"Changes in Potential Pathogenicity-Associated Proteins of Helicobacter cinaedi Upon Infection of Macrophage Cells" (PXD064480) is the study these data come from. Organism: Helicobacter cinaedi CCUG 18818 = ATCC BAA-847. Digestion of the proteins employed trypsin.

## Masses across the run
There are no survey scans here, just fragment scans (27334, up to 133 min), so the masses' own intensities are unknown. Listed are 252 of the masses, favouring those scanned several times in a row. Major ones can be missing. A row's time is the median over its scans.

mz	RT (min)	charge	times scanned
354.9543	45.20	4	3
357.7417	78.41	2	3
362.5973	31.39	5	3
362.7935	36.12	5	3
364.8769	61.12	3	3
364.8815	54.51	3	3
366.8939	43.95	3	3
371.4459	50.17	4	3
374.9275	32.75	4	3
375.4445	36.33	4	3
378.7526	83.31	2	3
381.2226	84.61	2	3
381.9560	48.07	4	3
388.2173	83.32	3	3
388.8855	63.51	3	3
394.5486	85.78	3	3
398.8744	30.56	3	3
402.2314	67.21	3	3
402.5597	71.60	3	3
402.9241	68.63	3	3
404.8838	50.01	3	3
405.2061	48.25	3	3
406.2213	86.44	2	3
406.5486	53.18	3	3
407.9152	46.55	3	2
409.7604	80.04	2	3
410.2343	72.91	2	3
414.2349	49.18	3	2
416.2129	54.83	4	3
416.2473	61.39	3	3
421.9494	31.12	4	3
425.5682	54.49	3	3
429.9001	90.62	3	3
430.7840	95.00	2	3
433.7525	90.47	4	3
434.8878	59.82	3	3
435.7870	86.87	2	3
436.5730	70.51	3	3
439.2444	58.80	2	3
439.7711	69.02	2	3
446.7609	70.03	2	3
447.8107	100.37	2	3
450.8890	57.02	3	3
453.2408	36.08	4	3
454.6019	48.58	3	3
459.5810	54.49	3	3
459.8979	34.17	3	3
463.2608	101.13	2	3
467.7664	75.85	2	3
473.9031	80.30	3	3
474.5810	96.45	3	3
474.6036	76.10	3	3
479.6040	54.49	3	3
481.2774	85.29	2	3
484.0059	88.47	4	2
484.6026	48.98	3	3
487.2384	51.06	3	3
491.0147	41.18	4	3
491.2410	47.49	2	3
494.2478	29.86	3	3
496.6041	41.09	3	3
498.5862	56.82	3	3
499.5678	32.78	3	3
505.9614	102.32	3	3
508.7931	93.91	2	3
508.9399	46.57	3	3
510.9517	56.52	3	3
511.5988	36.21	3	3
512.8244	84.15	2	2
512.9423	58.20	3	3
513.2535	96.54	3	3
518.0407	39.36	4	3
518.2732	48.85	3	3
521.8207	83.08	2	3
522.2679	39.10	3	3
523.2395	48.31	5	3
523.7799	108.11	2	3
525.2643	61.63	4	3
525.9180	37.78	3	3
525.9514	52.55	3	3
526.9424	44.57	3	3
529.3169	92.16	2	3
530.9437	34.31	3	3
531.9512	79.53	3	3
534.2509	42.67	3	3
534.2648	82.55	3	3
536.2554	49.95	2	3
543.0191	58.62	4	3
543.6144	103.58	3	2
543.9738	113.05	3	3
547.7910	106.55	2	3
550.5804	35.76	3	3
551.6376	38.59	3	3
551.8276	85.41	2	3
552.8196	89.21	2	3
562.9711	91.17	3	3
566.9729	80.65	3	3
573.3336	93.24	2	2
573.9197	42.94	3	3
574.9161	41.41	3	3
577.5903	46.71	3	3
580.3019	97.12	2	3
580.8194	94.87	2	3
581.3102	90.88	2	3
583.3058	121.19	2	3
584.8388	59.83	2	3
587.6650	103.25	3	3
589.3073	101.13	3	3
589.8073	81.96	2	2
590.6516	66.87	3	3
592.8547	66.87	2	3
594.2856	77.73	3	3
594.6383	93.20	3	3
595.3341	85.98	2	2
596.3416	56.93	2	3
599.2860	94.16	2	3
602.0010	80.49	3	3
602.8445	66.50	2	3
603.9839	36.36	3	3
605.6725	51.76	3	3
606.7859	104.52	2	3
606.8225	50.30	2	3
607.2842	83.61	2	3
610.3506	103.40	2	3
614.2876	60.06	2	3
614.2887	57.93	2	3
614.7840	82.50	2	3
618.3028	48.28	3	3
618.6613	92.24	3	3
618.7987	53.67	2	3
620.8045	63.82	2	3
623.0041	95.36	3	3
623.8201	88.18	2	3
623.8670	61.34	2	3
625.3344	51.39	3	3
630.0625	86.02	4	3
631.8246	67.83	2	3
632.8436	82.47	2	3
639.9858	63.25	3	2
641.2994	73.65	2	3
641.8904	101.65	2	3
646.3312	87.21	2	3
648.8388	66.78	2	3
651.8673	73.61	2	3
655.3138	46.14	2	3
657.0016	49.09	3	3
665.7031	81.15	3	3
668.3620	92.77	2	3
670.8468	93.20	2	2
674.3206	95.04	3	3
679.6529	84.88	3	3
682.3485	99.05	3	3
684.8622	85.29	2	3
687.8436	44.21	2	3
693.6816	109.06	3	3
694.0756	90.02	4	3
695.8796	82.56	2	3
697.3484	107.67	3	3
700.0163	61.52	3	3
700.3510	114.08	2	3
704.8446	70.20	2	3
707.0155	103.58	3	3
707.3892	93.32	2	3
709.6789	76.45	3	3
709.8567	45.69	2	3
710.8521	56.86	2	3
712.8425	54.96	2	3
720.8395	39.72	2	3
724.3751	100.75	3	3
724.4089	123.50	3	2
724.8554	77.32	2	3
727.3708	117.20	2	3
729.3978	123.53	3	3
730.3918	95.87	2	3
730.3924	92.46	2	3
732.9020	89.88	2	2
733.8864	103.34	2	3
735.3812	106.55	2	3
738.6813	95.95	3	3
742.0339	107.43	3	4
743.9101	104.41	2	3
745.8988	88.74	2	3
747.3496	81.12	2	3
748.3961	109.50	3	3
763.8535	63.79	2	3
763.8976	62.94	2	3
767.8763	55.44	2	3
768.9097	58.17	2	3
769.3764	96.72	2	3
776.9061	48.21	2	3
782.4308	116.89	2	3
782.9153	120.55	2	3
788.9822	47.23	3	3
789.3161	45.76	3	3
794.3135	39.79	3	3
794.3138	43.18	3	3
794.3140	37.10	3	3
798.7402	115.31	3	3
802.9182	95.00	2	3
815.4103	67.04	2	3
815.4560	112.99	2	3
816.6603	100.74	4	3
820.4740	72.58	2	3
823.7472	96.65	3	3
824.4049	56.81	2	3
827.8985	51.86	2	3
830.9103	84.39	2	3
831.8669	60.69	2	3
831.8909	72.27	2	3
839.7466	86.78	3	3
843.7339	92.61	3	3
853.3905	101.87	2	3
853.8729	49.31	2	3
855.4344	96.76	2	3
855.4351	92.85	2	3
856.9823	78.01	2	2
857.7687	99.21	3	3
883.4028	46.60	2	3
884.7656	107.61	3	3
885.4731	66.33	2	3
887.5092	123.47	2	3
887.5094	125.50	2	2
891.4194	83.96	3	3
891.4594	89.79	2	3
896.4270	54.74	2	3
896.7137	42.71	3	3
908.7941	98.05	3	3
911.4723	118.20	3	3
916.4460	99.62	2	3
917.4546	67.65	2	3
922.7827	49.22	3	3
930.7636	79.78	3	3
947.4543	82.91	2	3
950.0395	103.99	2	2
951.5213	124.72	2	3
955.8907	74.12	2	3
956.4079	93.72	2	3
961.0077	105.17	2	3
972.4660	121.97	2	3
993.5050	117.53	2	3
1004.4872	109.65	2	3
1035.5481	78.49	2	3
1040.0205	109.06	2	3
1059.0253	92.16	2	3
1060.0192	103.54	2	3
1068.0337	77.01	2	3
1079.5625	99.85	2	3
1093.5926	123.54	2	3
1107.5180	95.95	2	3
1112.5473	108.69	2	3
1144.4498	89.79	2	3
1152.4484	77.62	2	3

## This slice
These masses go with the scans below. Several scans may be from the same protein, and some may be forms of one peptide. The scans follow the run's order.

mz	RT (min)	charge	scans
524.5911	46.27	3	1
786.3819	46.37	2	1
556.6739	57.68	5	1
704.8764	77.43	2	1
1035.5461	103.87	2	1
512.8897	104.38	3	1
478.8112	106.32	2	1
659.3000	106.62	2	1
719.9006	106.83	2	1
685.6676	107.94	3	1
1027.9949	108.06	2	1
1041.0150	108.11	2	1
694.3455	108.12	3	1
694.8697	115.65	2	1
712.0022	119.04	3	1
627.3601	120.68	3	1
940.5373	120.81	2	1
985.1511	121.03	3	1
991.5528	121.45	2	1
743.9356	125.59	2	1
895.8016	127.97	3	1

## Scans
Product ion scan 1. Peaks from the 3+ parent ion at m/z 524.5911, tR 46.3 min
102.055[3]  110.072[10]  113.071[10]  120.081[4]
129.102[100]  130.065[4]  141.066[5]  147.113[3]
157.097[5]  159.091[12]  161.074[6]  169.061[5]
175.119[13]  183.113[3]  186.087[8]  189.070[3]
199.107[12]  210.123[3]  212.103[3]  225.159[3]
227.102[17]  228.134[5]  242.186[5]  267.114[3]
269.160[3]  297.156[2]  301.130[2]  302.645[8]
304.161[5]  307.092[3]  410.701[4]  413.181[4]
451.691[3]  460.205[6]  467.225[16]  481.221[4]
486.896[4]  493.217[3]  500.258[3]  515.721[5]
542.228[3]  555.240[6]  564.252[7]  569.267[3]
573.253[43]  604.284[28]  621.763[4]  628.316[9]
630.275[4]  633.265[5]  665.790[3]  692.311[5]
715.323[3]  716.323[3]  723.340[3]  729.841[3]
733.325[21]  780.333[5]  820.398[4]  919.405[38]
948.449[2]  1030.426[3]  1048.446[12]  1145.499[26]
Peak labels: 175.119 y1, 304.161 y2, 467.225 y3, 604.284 y4, 302.645 y4²⁺, 733.325 y5, 919.405 y6, 460.205 y6²⁺, 1048.446 y7, 1145.499 y8, 573.253 y8²⁺, 630.275 y9²⁺, 665.790 y10²⁺, 729.841 y11²⁺, 486.896 y11³⁺, 242.186 b2, 451.691 y6-NH3²⁺, 515.721 y7-H2O²⁺, 564.252 y8-H2O²⁺, 621.763 y9-NH3²⁺, 225.159 b2-NH3, 186.087 internal AN, 199.107 internal PE-CO, 212.103 internal NP, 227.102 internal PE, 301.130 internal HY, 413.181 internal PEW, 102.055 E immonium, 110.072 H immonium, 159.091 W immonium
Peptide candidates: {"LKANPEWEHYER": "secure"}
Source protein: Phospholipase D domain protein (HCBAA847_2108, A0AAI8MPJ3)

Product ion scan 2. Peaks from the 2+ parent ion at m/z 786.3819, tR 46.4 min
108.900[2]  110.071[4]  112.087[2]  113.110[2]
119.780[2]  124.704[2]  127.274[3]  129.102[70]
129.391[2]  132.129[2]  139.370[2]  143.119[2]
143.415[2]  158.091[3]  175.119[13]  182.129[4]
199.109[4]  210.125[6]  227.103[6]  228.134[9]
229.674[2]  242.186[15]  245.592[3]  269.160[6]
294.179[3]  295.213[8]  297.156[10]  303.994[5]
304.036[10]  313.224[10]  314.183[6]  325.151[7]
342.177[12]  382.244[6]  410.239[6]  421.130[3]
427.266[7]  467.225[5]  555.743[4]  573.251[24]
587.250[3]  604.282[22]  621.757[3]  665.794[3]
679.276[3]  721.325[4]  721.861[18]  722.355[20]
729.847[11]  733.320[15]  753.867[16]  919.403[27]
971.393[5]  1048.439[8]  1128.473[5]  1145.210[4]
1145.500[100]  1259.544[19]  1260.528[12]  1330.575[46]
The same neutral mass as scan 1, at another charge and at about the same time. Recurring here: scan 1's y4, y5, y6, y7, y8, y8²⁺, y10²⁺ and y11²⁺.
Peak labels: 175.119 y1, 467.225 y3, 604.282 y4, 733.320 y5, 919.403 y6, 1048.439 y7, 1145.500 y8, 573.251 y8²⁺, 1259.544 y9, 1330.575 y10, 665.794 y10²⁺, 729.847 y11²⁺, 242.186 b2, 313.224 b3, 427.266 b4, 158.091 y1-NH3, 587.250 y4-NH3, 1128.473 y8-NH3, 621.757 y9-NH3²⁺, 721.325 y11-NH3²⁺, 295.213 b3-H2O, 410.239 b4-NH3, 199.109 internal PE-CO, 227.103 internal PE, 314.183 internal KAN, 110.071 H immonium, 112.087 R-NH3 immonium
Peptide candidates: {"LKANPEWEHYER": "secure"}
Source protein: Phospholipase D domain protein (HCBAA847_2108, A0AAI8MPJ3)

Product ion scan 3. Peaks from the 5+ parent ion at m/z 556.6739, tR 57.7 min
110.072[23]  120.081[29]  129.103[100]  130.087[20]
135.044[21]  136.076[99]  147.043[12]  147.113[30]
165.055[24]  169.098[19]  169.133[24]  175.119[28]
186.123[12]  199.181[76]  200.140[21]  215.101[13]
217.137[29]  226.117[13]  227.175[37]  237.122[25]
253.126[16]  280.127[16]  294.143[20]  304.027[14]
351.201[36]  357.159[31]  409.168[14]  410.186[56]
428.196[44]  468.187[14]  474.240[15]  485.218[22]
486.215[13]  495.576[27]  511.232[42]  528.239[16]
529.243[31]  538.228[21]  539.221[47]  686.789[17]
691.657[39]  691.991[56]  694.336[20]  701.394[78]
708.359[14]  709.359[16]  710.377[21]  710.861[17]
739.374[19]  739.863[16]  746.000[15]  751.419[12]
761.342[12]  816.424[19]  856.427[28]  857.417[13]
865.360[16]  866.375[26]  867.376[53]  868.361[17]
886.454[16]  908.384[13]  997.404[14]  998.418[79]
Peak labels: nothing assigned
Peptide candidates: no peptide assigned

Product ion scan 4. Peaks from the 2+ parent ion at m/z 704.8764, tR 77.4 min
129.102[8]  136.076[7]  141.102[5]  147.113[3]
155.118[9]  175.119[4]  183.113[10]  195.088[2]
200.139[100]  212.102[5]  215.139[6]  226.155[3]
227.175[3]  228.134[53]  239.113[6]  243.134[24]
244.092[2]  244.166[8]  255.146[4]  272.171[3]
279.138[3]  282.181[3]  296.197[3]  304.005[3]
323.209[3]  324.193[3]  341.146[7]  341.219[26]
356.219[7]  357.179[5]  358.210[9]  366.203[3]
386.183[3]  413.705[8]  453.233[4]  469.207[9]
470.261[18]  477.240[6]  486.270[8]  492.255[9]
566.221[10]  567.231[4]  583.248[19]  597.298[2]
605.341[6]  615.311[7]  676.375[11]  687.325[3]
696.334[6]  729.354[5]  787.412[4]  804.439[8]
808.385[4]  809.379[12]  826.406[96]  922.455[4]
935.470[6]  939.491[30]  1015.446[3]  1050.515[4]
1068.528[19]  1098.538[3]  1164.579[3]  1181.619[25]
Peak labels: 147.113 y1, 244.166 y2, 358.210 y3, 486.270 y4, 615.311 y5, 729.354 y6, 826.406 y7, 413.705 y7²⁺, 939.491 y8, 1068.528 y9, 1181.619 y10, 228.134 b2, 341.219 b3, 470.261 b4, 129.102 y1-H2O, 226.155 y2-H2O, 597.298 y5-H2O, 809.379 y7-NH3, 922.455 y8-NH3, 1050.515 y9-H2O, 1164.579 y10-NH3, 323.209 b3-H2O, 324.193 b3-NH3, 453.233 b4-NH3, 200.139 a2, 212.102 internal PN, 215.139 internal LE-CO, 227.175 internal IL, 243.134 internal LE, 244.092 internal NE, 341.146 internal PNE, 356.219 internal ILE, 469.207 internal PNEQ, 583.248 internal PNEQN
Peptide candidates: {"NILELPNEQNPK": "secure"}
Source protein: Ribosomal RNA small subunit methyltransferase I (rsmI, A0AAI8QG21)

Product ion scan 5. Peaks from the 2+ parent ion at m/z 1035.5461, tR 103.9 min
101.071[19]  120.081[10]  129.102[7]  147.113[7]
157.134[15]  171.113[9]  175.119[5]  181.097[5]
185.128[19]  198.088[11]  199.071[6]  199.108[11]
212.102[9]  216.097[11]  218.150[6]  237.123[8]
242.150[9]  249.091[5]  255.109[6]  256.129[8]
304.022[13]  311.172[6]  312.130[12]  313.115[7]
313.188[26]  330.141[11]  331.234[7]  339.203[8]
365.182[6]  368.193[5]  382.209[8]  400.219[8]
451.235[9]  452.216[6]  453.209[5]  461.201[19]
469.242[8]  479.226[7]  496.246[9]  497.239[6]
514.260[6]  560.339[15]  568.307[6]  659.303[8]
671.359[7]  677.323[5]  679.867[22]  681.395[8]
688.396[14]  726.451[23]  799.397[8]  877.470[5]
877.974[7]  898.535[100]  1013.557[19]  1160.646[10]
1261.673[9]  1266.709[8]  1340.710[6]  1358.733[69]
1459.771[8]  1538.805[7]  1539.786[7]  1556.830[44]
Peak labels: 147.113 y1, 218.150 y2, 331.234 y3, 560.339 y5, 688.396 y6, 898.535 y8, 1013.557 y9, 1261.673 y11, 1358.733 y12, 679.867 y12²⁺, 1459.771 y13, 1556.830 y14, 185.128 b2, 313.188 b3, 400.219 b4, 514.260 b5, 129.102 y1-H2O, 1340.710 y12-H2O, 1538.805 y14-H2O, 1539.786 y14-NH3, 382.209 b4-H2O, 496.246 b5-H2O, 497.239 b5-NH3, 157.134 a2, 171.113 internal PT-CO, 181.097 internal PT-H2O, 198.088 internal QS-H2O, 199.108 internal PT, 212.102 internal NP, 216.097 internal QS, 242.150 internal LQ, 312.130 internal QSN-H2O, 330.141 internal QSN, 339.203 internal PLQ, 461.201 internal PTFD, 568.307 internal PLQTQ, 659.303 internal PTPTFD, 681.395 internal PLQTQL, 101.071 Q immonium, 120.081 F immonium
Peptide candidates: {"ALQSNPTPTFDPLQTQLAK": "secure"}
Source protein: Phospholipase D domain protein (HCBAA847_2108, A0AAI8MPJ3)

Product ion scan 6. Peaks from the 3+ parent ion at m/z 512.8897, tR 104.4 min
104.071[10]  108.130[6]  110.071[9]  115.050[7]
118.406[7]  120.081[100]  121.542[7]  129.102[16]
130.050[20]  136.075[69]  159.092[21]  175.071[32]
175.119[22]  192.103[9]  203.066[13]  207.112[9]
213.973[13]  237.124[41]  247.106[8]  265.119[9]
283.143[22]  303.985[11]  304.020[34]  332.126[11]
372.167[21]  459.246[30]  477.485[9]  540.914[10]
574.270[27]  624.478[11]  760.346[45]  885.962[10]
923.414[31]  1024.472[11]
Peak labels: 175.119 y1, 459.246 y3, 574.270 y4, 760.346 y5, 923.414 y6, 1024.472 y7, 203.066 b2, 372.167 y5-NH3²⁺, 332.126 b3-H2O, 175.071 a2, 237.124 internal YT-CO, 247.106 internal YT-H2O, 265.119 internal YT, 110.071 H immonium, 120.081 F immonium, 136.075 Y immonium, 159.092 W immonium
Peptide candidates: {"DSFYTYWDFHR": "secure"}
Source protein: Phospholipase D domain protein (HCBAA847_2108, A0AAI8MPJ3)

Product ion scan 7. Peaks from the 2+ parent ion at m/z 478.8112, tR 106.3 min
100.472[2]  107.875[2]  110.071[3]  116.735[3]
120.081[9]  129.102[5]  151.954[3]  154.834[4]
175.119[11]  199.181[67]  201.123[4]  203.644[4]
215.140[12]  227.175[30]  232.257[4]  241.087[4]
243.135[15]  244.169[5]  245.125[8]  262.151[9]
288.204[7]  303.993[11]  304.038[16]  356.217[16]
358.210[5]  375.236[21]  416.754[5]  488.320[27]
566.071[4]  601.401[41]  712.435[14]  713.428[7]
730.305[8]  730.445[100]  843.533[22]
Peak labels: 175.119 y1, 262.151 y2, 375.236 y3, 488.320 y4, 601.401 y5, 730.445 y6, 843.533 y7, 227.175 b2, 356.217 b3, 245.125 y2-NH3, 358.210 y3-NH3, 712.435 y6-H2O, 713.428 y6-NH3, 199.181 a2, 201.123 internal IS, 215.140 internal LE-CO, 243.135 internal LE
Peptide candidates: {"LLELLISR": "secure"}
Source protein: Ribosomal RNA small subunit methyltransferase I (rsmI, A0AAI8QG21)

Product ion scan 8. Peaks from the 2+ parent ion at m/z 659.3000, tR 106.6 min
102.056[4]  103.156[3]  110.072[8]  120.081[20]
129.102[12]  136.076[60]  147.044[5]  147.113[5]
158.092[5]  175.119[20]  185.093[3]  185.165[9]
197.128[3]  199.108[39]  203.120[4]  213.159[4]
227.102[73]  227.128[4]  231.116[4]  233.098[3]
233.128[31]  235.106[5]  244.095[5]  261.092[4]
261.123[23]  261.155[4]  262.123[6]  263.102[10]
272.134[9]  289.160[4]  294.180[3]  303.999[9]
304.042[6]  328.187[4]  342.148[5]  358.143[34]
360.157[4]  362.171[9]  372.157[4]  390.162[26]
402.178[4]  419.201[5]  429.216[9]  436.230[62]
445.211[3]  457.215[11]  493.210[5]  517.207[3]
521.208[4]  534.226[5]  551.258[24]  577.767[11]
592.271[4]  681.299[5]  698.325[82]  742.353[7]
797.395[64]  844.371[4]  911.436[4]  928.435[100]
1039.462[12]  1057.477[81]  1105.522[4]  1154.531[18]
Peak labels: 175.119 y1, 289.160 y2, 436.230 y3, 551.258 y4, 698.325 y5, 797.395 y6, 928.435 y7, 1057.477 y8, 1154.531 y9, 577.767 y9²⁺, 261.123 b2, 390.162 b3, 521.208 b4, 158.092 y1-NH3, 272.134 y2-NH3, 419.201 y3-NH3, 534.226 y4-NH3, 681.299 y5-NH3, 1039.462 y8-H2O, 372.157 b3-H2O, 233.128 a2, 362.171 a3, 493.210 a4, 199.108 internal PE-CO, 203.120 internal MV-CO, 227.102 internal PE, 231.116 internal MV, 235.106 internal FD-CO, 261.092 internal EM, 263.102 internal FD, 342.148 internal EMV-H2O, 358.143 internal PEM, 360.157 internal EMV, 457.215 internal PEMV, 102.056 E immonium, 120.081 F immonium, 136.076 Y immonium
Peptide candidates: {"YPEMVFDFNR": "secure"}
Source protein: Phospholipase D domain protein (HCBAA847_2108, A0AAI8MPJ3)

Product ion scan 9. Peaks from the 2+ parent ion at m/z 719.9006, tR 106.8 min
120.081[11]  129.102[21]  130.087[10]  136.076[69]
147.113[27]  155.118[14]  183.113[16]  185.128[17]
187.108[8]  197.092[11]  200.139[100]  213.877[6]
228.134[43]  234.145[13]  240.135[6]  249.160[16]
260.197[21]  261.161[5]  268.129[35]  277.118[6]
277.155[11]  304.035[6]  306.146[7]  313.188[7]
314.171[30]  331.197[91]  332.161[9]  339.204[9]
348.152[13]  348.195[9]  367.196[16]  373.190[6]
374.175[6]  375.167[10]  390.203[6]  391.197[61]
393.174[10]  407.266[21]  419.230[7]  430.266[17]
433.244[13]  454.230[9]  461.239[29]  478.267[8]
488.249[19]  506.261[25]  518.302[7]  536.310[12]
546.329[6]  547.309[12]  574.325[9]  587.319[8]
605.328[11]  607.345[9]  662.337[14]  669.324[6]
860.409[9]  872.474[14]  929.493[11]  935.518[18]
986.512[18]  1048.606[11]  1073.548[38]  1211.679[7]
Peak labels: 147.113 y1, 234.145 y2, 331.197 y3, 430.266 y4, 935.518 y9, 1048.606 y10, 228.134 b2, 391.197 b3, 129.102 y1-H2O, 130.087 y1-NH3, 313.188 y3-H2O, 314.171 y3-NH3, 373.190 b3-H2O, 374.175 b3-NH3, 200.139 a2, 249.160 internal LY-CO, 277.155 internal LY, 306.146 internal AAY, 393.174 internal SAAY, 419.230 internal AAYL, 136.076 Y immonium
Peptide candidates: {"NLYISAAYLVPSK": "secure"}
Source protein: Phospholipase D domain protein (HCBAA847_2108, A0AAI8MPJ3)

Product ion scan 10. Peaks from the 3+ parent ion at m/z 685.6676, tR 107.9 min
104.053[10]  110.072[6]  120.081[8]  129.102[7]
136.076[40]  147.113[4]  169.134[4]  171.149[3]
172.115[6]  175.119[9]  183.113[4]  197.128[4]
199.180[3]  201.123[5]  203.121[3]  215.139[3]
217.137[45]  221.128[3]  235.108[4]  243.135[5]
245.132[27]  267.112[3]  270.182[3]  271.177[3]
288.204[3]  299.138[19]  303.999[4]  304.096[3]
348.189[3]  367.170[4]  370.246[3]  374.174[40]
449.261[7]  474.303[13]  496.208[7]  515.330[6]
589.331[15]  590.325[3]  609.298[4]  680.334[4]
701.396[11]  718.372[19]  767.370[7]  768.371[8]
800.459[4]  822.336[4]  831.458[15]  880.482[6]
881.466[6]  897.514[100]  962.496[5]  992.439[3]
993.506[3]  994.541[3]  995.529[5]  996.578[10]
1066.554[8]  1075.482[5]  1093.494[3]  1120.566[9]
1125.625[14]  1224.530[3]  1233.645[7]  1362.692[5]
Peak labels: 175.119 y1, 288.204 y2, 474.303 y4, 589.331 y5, 718.372 y6, 831.458 y7, 962.496 y8, 1120.566 y10, 1233.645 y11, 1362.692 y12, 822.336 b7, 992.439 b9, 1093.494 b10, 1224.530 b11, 271.177 y2-NH3, 370.246 y3-NH3, 1075.482 b10-H2O, 299.138 a2, 367.170 internal GTAH, 374.174 internal MLE, 104.053 M immonium, 110.072 H immonium, 136.076 Y immonium
Peptide candidates: {"YYGTAHEIGTMLEDSVIR": "secure"}
Source protein: Ribosomal RNA small subunit methyltransferase I (rsmI, A0AAI8QG21)

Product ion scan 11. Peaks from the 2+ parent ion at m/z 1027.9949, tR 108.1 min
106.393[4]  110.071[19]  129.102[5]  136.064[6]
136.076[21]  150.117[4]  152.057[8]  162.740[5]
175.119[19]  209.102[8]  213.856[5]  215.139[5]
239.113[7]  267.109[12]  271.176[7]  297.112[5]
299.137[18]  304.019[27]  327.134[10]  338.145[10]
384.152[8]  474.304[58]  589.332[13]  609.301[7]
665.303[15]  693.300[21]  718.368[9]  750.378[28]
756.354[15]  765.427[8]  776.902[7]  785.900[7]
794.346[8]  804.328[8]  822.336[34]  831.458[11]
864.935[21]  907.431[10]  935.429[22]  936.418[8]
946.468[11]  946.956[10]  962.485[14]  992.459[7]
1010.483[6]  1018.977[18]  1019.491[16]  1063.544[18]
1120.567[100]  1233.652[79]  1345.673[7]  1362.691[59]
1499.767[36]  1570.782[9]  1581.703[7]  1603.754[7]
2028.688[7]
The same neutral mass as scan 10, in a different charge state and at about the same time. Recurring here: that scan's y4, y5, y6, y7, y8, y10, y11 and y12.
Peak labels: 175.119 y1, 474.304 y4, 589.332 y5, 718.368 y6, 831.458 y7, 962.485 y8, 1063.544 y9, 1120.567 y10, 1233.652 y11, 1362.691 y12, 1499.767 y13, 750.378 y13²⁺, 1570.782 y14, 785.900 y14²⁺, 864.935 y16²⁺, 946.468 y17²⁺, 327.134 b2, 384.152 b3, 693.300 b6, 822.336 b7, 935.429 b8, 992.459 b9, 1581.703 b14, 271.176 y2-NH3, 1345.673 y12-NH3, 776.902 y14-H2O²⁺, 804.328 b7-H2O, 299.137 a2, 665.303 a6, 794.346 a7, 907.431 a8, 1018.977 p-H2O²⁺, 1019.491 p-NH3²⁺, 209.102 internal AH, 239.113 internal HE-CO, 267.109 internal HE, 338.145 internal AHE, 110.071 H immonium, 136.076 Y immonium
Peptide candidates: {"YYGTAHEIGTMLEDSVIR": "secure"}
Source protein: Ribosomal RNA small subunit methyltransferase I (rsmI, A0AAI8QG21)

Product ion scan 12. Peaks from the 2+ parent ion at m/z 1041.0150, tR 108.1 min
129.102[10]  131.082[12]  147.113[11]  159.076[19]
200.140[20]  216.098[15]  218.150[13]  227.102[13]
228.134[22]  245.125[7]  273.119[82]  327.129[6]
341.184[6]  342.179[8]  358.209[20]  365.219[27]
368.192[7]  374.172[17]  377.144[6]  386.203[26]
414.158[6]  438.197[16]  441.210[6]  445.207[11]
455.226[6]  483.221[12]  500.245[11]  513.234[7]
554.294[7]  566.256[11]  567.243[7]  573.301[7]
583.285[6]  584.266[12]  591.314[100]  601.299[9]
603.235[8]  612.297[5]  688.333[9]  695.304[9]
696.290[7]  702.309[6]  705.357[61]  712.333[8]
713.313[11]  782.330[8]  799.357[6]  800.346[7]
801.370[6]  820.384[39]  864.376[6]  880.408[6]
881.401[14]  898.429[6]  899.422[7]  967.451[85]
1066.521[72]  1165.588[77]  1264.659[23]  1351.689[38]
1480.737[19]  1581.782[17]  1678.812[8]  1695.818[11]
Peak labels: 147.113 y1, 218.150 y2, 365.219 y3, 591.314 y5, 705.357 y6, 820.384 y7, 967.451 y8, 1066.521 y9, 1165.588 y10, 1264.659 y11, 1351.689 y12, 1480.737 y13, 1581.782 y14, 1695.818 y15, 159.076 b2, 273.119 b3, 386.203 b4, 500.245 b5, 601.299 b6, 129.102 y1-H2O, 200.140 y2-H2O, 573.301 y5-H2O, 688.333 y6-NH3, 368.192 b4-H2O, 483.221 b5-NH3, 583.285 b6-H2O, 584.266 b6-NH3, 712.333 b7-H2O, 713.313 b7-NH3, 799.357 b8-H2O, 800.346 b8-NH3, 898.429 b9-H2O, 131.082 a2, 245.125 a3, 358.209 a4, 216.098 internal NT, 227.102 internal PE, 228.134 internal NL, 327.129 internal DNP, 342.179 internal NLN, 374.172 internal PEF, 377.144 internal FDN, 445.207 internal PEFA
Peptide candidates: {"SANLNTESVVVFDNPEFAK": "secure"}
Source protein: Phospholipase D domain protein (HCBAA847_2108, A0AAI8MPJ3)

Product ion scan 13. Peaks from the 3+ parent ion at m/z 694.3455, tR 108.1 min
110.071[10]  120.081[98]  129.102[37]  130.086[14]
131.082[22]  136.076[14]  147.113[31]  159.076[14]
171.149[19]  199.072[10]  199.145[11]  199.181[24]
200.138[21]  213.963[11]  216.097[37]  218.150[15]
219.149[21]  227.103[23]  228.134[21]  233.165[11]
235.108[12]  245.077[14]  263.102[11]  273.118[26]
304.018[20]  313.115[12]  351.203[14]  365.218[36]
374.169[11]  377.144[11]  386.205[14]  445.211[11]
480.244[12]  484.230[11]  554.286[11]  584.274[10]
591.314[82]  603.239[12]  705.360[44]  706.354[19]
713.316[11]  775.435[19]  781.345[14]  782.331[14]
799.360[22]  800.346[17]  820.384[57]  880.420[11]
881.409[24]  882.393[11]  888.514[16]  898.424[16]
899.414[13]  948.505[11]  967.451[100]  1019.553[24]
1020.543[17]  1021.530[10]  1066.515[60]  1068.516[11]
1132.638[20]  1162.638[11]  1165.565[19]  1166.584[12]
Same neutral mass as scan 12, in a different charge state and at about the same time. Shared peaks include that scan's y1, y2, y3, y5, y6, y7, y8 and y9.
Peak labels: 147.113 y1, 218.150 y2, 365.218 y3, 591.314 y5, 705.360 y6, 820.384 y7, 967.451 y8, 484.230 y8²⁺, 1066.515 y9, 159.076 b2, 273.118 b3, 386.205 b4, 129.102 y1-H2O, 130.086 y1-NH3, 200.138 y2-H2O, 584.274 b6-NH3, 713.316 b7-NH3, 799.360 b8-H2O, 800.346 b8-NH3, 898.424 b9-H2O, 899.414 b9-NH3, 131.082 a2, 171.149 internal VV-CO, 199.145 internal VV, 216.097 internal NT, 227.103 internal PE, 228.134 internal NL, 235.108 internal FD-CO, 263.102 internal FD, 374.169 internal PEF, 377.144 internal FDN, 445.211 internal PEFA, 120.081 F immonium
Peptide candidates: {"SANLNTESVVVFDNPEFAK": "secure"}
Source protein: Phospholipase D domain protein (HCBAA847_2108, A0AAI8MPJ3)

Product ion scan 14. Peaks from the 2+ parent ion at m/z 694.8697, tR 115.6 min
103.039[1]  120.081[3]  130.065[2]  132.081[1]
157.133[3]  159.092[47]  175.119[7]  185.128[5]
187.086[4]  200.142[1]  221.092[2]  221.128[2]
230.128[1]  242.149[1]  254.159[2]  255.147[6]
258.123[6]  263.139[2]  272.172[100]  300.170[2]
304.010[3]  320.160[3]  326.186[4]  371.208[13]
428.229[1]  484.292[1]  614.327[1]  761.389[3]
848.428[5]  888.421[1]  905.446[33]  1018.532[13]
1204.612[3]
Peak labels: 175.119 y1, 272.172 y2, 614.327 y5, 761.389 y6, 848.428 y7, 905.446 y8, 1018.532 y9, 1204.612 y10, 185.128 b2, 371.208 b3, 484.292 b4, 254.159 y2-H2O, 255.147 y2-NH3, 888.421 y8-NH3, 157.133 a2, 230.128 internal AW-CO, 258.123 internal AW, 300.170 internal WI, 428.229 internal AWIG, 120.081 F immonium, 159.092 W immonium
Peptide candidates: {"IAWIGSFNLDPR": "secure"}
Source protein: Phospholipase D domain protein (HCBAA847_2108, A0AAI8MPJ3)

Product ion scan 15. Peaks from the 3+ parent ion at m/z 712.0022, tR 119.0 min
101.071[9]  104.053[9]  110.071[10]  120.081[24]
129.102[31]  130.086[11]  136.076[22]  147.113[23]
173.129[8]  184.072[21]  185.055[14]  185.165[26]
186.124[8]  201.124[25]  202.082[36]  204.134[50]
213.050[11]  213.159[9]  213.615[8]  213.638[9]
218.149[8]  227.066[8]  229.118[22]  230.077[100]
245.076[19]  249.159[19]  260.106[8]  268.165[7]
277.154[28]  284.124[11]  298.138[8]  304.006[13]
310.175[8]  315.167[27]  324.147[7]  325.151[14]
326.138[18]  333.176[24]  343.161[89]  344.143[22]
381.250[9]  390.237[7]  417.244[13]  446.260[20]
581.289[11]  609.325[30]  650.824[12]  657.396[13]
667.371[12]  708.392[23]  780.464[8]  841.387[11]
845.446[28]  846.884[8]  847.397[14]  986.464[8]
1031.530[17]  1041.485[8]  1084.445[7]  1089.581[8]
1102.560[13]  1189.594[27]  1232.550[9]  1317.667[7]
Peak labels: 147.113 y1, 204.134 y2, 333.176 y3, 446.260 y4, 609.325 y5, 708.392 y6, 845.446 y7, 1031.530 y8, 1102.560 y9, 1189.594 y10, 1317.667 y11, 846.884 y14²⁺, 230.077 b2, 343.161 b3, 129.102 y1-H2O, 130.086 y1-NH3, 186.124 y2-H2O, 650.824 y11-NH3²⁺, 213.050 b2-NH3, 325.151 b3-H2O, 326.138 b3-NH3, 202.082 a2, 315.167 a3, 185.165 internal LV-CO, 201.124 internal DL-CO, 213.159 internal LV, 227.066 internal ED-H2O, 229.118 internal DL, 245.076 internal ED, 249.159 internal YL-CO, 260.106 internal MQ, 277.154 internal YL, 324.147 internal WH, 344.143 internal VED, 101.071 Q immonium, 104.053 M immonium, 110.071 H immonium, 136.076 Y immonium
Peptide candidates: {"NDLVEDMQSAWHVYLEGK": "secure"}
Source protein: Phospholipase D domain protein (HCBAA847_2108, A0AAI8MPJ3)
Likely also present: IPNVSGVLVGSASLEMESFAK [z=3] - 218.149 y2, 581.289 y5, 667.371 b7, 780.464 b8, 1041.485 y9

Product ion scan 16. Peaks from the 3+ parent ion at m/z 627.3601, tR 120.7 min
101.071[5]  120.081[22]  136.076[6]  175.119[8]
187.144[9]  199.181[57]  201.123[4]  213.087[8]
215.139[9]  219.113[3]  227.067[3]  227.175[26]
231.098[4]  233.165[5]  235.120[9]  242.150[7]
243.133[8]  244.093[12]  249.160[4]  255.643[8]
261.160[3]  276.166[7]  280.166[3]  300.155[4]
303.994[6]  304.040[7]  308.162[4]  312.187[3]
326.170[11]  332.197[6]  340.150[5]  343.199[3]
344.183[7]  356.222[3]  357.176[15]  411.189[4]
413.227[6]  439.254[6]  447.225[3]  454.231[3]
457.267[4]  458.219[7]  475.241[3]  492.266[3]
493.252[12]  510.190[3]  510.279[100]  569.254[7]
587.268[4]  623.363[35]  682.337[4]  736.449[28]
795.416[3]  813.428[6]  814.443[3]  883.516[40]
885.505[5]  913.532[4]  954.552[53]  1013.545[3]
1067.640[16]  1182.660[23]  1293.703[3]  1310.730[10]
Peak labels: 175.119 y1, 276.166 y2, 413.227 y3, 510.279 y4, 255.643 y4²⁺, 623.363 y5, 312.187 y5²⁺, 736.449 y6, 883.516 y7, 954.552 y8, 1067.640 y9, 1182.660 y10, 1310.730 y11, 227.175 b2, 356.222 b3, 457.267 b4, 813.428 b7, 492.266 y4-H2O, 493.252 y4-NH3, 1293.703 y11-NH3, 439.254 b4-H2O, 795.416 b7-H2O, 199.181 a2, 187.144 internal TL-CO, 213.087 internal ET-H2O, 215.139 internal TL, 219.113 internal AF, 231.098 internal ET, 233.165 internal FL-CO, 235.120 internal PH, 242.150 internal LQ, 243.133 internal LE, 244.093 internal QD, 261.160 internal FL, 300.155 internal DIA, 326.170 internal LET-H2O, 332.197 internal IAF, 343.199 internal TLQ, 344.183 internal LET, 357.176 internal LQD, 447.225 internal DIAF, 101.071 Q immonium, 120.081 F immonium
Peptide candidates: {"ILETLQDIAFLLPHTR": "secure"}
Source protein: Ribosomal RNA small subunit methyltransferase I (rsmI, A0AAI8QG21)

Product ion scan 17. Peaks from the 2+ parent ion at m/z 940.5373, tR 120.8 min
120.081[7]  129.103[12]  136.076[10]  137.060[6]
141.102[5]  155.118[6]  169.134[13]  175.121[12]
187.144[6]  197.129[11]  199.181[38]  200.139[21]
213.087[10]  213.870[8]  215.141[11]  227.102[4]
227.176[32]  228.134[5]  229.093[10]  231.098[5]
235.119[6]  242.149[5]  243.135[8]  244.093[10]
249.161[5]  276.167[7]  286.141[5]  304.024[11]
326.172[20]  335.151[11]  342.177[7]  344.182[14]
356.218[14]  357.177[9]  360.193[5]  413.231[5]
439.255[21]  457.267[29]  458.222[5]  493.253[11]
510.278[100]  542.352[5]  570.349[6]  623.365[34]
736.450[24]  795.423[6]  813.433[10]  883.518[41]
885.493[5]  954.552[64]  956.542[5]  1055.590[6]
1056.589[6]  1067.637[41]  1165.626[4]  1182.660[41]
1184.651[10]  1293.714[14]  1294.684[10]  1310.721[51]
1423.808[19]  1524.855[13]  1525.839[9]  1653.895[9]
Same neutral mass as scan 16, at another charge and at about the same time. Recurring here: that scan's y4, y5, y6, y7, y8, y9, y10 and y11.
Peak labels: 175.121 y1, 276.167 y2, 510.278 y4, 623.365 y5, 736.450 y6, 883.518 y7, 954.552 y8, 1067.637 y9, 1182.660 y10, 1310.721 y11, 1423.808 y12, 1524.855 y13, 1653.895 y14, 227.176 b2, 356.218 b3, 457.267 b4, 570.349 b5, 813.433 b7, 493.253 y4-NH3, 439.255 b4-H2O, 795.423 b7-H2O, 199.181 a2, 542.352 a5, 187.144 internal TL-CO, 197.129 internal TL-H2O, 213.087 internal ET-H2O, 215.141 internal TL, 231.098 internal ET, 235.119 internal PH, 242.149 internal LQ, 243.135 internal LE, 244.093 internal QD, 326.172 internal LET-H2O, 344.182 internal LET, 357.177 internal LQD, 458.222 internal TLQD, 120.081 F immonium
Peptide candidates: {"ILETLQDIAFLLPHTR": "secure"}
Source protein: Ribosomal RNA small subunit methyltransferase I (rsmI, A0AAI8QG21)

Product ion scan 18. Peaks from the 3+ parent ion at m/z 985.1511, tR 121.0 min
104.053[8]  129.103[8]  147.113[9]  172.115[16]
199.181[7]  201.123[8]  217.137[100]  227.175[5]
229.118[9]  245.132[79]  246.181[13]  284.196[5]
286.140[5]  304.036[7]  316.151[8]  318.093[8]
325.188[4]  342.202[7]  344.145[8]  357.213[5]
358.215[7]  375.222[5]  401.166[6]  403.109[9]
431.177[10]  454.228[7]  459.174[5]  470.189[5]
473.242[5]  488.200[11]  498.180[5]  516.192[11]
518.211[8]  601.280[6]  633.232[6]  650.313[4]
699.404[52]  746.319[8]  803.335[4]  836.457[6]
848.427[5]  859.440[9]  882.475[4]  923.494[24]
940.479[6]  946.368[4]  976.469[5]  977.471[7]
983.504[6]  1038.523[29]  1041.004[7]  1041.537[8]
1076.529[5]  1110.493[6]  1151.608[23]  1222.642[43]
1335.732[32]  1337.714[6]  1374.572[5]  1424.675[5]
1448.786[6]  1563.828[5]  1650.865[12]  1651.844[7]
Peak labels: 147.113 y1, 246.181 y2, 375.222 y3, 699.404 y6, 836.457 y7, 923.494 y8, 1038.523 y9, 1151.608 y10, 1222.642 y11, 1335.732 y12, 1448.786 y13, 1563.828 y14, 1650.865 y15, 882.475 y16²⁺, 983.504 y18²⁺, 1041.004 y19²⁺, 245.132 b2, 358.215 b3, 473.242 b4, 129.103 y1-H2O, 357.213 y3-H2O, 217.137 a2, 199.181 internal LI-CO, 201.123 internal LS, 227.175 internal LI, 229.118 internal ID, 286.140 internal N(+0.98)GL, 316.151 internal LDS, 318.093 internal DSD, 325.188 internal PNI, 342.202 internal LID, 344.145 internal IDD, 401.166 internal DN(+0.98)GL, 403.109 internal DDN(+0.98)G, 431.177 internal LDSD, 454.228 internal PNIE, 459.174 internal IDDN(+0.98), 104.053 M immonium
Peptide candidates: {"MLIDDN(+0.98)GLDSDLSDIIALDSHPNIEVK": "probable"}
Source protein: Phospholipase D domain protein (HCBAA847_2108, A0AAI8MPJ3)

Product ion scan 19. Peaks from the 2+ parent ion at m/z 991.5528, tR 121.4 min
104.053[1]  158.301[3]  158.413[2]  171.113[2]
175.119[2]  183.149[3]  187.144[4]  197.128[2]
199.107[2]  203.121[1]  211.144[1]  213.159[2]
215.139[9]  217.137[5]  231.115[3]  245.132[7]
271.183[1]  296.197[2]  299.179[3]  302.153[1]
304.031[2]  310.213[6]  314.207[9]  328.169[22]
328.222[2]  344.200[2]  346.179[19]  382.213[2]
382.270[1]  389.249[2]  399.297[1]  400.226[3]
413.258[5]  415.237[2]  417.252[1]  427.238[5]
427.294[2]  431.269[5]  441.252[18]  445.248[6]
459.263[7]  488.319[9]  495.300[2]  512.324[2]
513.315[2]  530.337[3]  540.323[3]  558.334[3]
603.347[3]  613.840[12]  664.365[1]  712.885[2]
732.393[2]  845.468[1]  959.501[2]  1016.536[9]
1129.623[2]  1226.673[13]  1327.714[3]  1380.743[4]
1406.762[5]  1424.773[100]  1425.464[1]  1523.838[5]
Peak labels: 175.119 y1, 389.249 y3, 488.319 y4, 603.347 y5, 732.393 y6, 845.468 y7, 1016.536 y9, 1129.623 y10, 1226.673 y11, 613.840 y11²⁺, 1327.714 y12, 664.365 y12²⁺, 1424.773 y13, 712.885 y13²⁺, 1523.838 y14, 245.132 b2, 346.179 b3, 459.263 b4, 558.334 b5, 1406.762 y13-H2O, 328.169 b3-H2O, 441.252 b4-H2O, 540.323 b5-H2O, 217.137 a2, 431.269 a4, 530.337 a5, 171.113 internal IG, 183.149 internal PI-CO, 187.144 internal LT-CO, 197.128 internal VP, 199.107 internal PT, 211.144 internal PI, 213.159 internal LV, 215.139 internal LT, 296.197 internal TLV-H2O, 310.213 internal LVP, 314.207 internal TLV, 328.222 internal LTL, 427.294 internal LTLV, 104.053 M immonium
Peptide candidates: {"MLTLVPTPIGNLEDVTLR": "secure"}
Source protein: Ribosomal RNA small subunit methyltransferase I (rsmI, A0AAI8QG21)

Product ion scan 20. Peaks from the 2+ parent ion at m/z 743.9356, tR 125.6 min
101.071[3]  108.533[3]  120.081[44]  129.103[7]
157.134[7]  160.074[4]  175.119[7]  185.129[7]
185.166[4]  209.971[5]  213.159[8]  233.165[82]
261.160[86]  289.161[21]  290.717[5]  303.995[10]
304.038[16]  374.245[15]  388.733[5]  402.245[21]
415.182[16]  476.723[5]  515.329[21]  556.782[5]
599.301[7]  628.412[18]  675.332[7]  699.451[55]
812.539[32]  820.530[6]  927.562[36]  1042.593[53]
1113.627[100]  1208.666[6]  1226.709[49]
Peak labels: 175.119 y1, 289.161 y3, 402.245 y4, 515.329 y5, 628.412 y6, 699.451 y7, 812.539 y8, 927.562 y9, 1042.593 y10, 1113.627 y11, 1226.709 y12, 261.160 b2, 374.245 b3, 675.332 b6, 233.165 a2, 157.134 internal IA-CO, 185.129 internal IA, 415.182 internal IADD, 120.081 F immonium
Peptide candidates: {"LFIADDIALIIGGR": "secure"}
Source protein: Phospholipase D domain protein (HCBAA847_2108, A0AAI8MPJ3)

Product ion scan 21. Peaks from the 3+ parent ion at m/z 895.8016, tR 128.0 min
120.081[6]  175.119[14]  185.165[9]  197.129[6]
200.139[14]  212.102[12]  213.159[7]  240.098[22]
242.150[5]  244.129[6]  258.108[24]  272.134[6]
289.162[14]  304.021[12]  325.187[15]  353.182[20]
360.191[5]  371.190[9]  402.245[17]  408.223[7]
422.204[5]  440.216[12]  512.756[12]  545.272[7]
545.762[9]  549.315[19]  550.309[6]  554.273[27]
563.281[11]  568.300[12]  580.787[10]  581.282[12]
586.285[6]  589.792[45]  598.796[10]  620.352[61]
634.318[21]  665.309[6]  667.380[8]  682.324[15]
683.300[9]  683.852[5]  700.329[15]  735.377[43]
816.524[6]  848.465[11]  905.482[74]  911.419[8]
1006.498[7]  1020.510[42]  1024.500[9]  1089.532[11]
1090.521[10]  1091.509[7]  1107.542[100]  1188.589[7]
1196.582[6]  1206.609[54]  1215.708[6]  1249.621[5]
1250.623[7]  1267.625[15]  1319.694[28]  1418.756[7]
Peak labels: 175.119 y1, 289.162 y2, 402.245 y3, 549.315 y4, 620.352 y5, 735.377 y6, 848.465 y7, 905.482 y8, 1020.510 y9, 1107.542 y10, 554.273 y10²⁺, 1206.609 y11, 1319.694 y12, 1418.756 y13, 258.108 b2, 371.190 b3, 586.285 b5, 700.329 b6, 911.419 b8, 1024.500 b9, 1196.582 b11, 1267.625 b12, 272.134 y2-NH3, 1089.532 y10-H2O, 1090.521 y10-NH3, 545.272 y10-H2O²⁺, 545.762 y10-NH3²⁺, 1188.589 y11-H2O, 240.098 b2-H2O, 353.182 b3-H2O, 440.216 b4-H2O, 683.300 b6-NH3, 1006.498 b9-H2O, 1249.621 b12-H2O, 185.165 internal VL-CO, 212.102 internal NP, 213.159 internal VL, 242.150 internal QL, 244.129 internal TAA, 325.187 internal PNL, 120.081 F immonium, 1250.623 b12-H2O+i
Peptide candidates: {"EQLSQNPNLTAAVLVSDGIDAFLNR": "secure"}
Source protein: Phospholipase D domain protein (HCBAA847_2108, A0AAI8MPJ3)

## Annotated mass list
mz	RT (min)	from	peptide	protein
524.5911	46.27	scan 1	LKANPEWEHYER	Phospholipase D domain protein (A0AAI8MPJ3)
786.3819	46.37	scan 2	LKANPEWEHYER	Phospholipase D domain protein (A0AAI8MPJ3)
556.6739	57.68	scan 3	unknown	-
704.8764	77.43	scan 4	NILELPNEQNPK	rsmI
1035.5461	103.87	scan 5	ALQSNPTPTFDPLQTQLAK	Phospholipase D domain protein (A0AAI8MPJ3)
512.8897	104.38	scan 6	DSFYTYWDFHR	Phospholipase D domain protein (A0AAI8MPJ3)
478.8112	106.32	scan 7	LLELLISR	rsmI
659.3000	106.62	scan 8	YPEMVFDFNR	Phospholipase D domain protein (A0AAI8MPJ3)
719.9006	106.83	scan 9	NLYISAAYLVPSK	Phospholipase D domain protein (A0AAI8MPJ3)
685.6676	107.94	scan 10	YYGTAHEIGTMLEDSVIR	rsmI
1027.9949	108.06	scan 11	YYGTAHEIGTMLEDSVIR	rsmI
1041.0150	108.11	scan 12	SANLNTESVVVFDNPEFAK	Phospholipase D domain protein (A0AAI8MPJ3)
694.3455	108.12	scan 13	SANLNTESVVVFDNPEFAK	Phospholipase D domain protein (A0AAI8MPJ3)
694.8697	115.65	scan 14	IAWIGSFNLDPR	Phospholipase D domain protein (A0AAI8MPJ3)
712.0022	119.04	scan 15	NDLVEDMQSAWHVYLEGK	Phospholipase D domain protein (A0AAI8MPJ3)
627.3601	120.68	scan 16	ILETLQDIAFLLPHTR	rsmI
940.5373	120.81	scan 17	ILETLQDIAFLLPHTR	rsmI
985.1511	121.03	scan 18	MLIDDN(+0.98)GLDSDLSDIIALDSHPNIEVK	Phospholipase D domain protein (A0AAI8MPJ3)
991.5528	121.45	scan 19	MLTLVPTPIGNLEDVTLR	rsmI
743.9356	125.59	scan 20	LFIADDIALIIGGR	Phospholipase D domain protein (A0AAI8MPJ3)
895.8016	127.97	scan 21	EQLSQNPNLTAAVLVSDGIDAFLNR	Phospholipase D domain protein (A0AAI8MPJ3)

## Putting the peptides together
- Scans 1, 2, 5, 6, 8, 9, 12, 13, 14, 15, 18, 20 and 21: 11 peptides of Phospholipase D domain protein (HCBAA847_2108, A0AAI8MPJ3). These scans cover residues 43-61, 65-89, 132-158, 172-181, 190-203, 235-245, 268-279, 333-345, 429-459 and 463-480 of its 520 residues.
- Scans 4, 7, 10, 11, 16, 17 and 19: 5 peptides of Ribosomal RNA small subunit methyltransferase I (rsmI, A0AAI8QG21). These scans cover residues 1-18, 40-59, 183-198 and 213-230 of its 288 residues.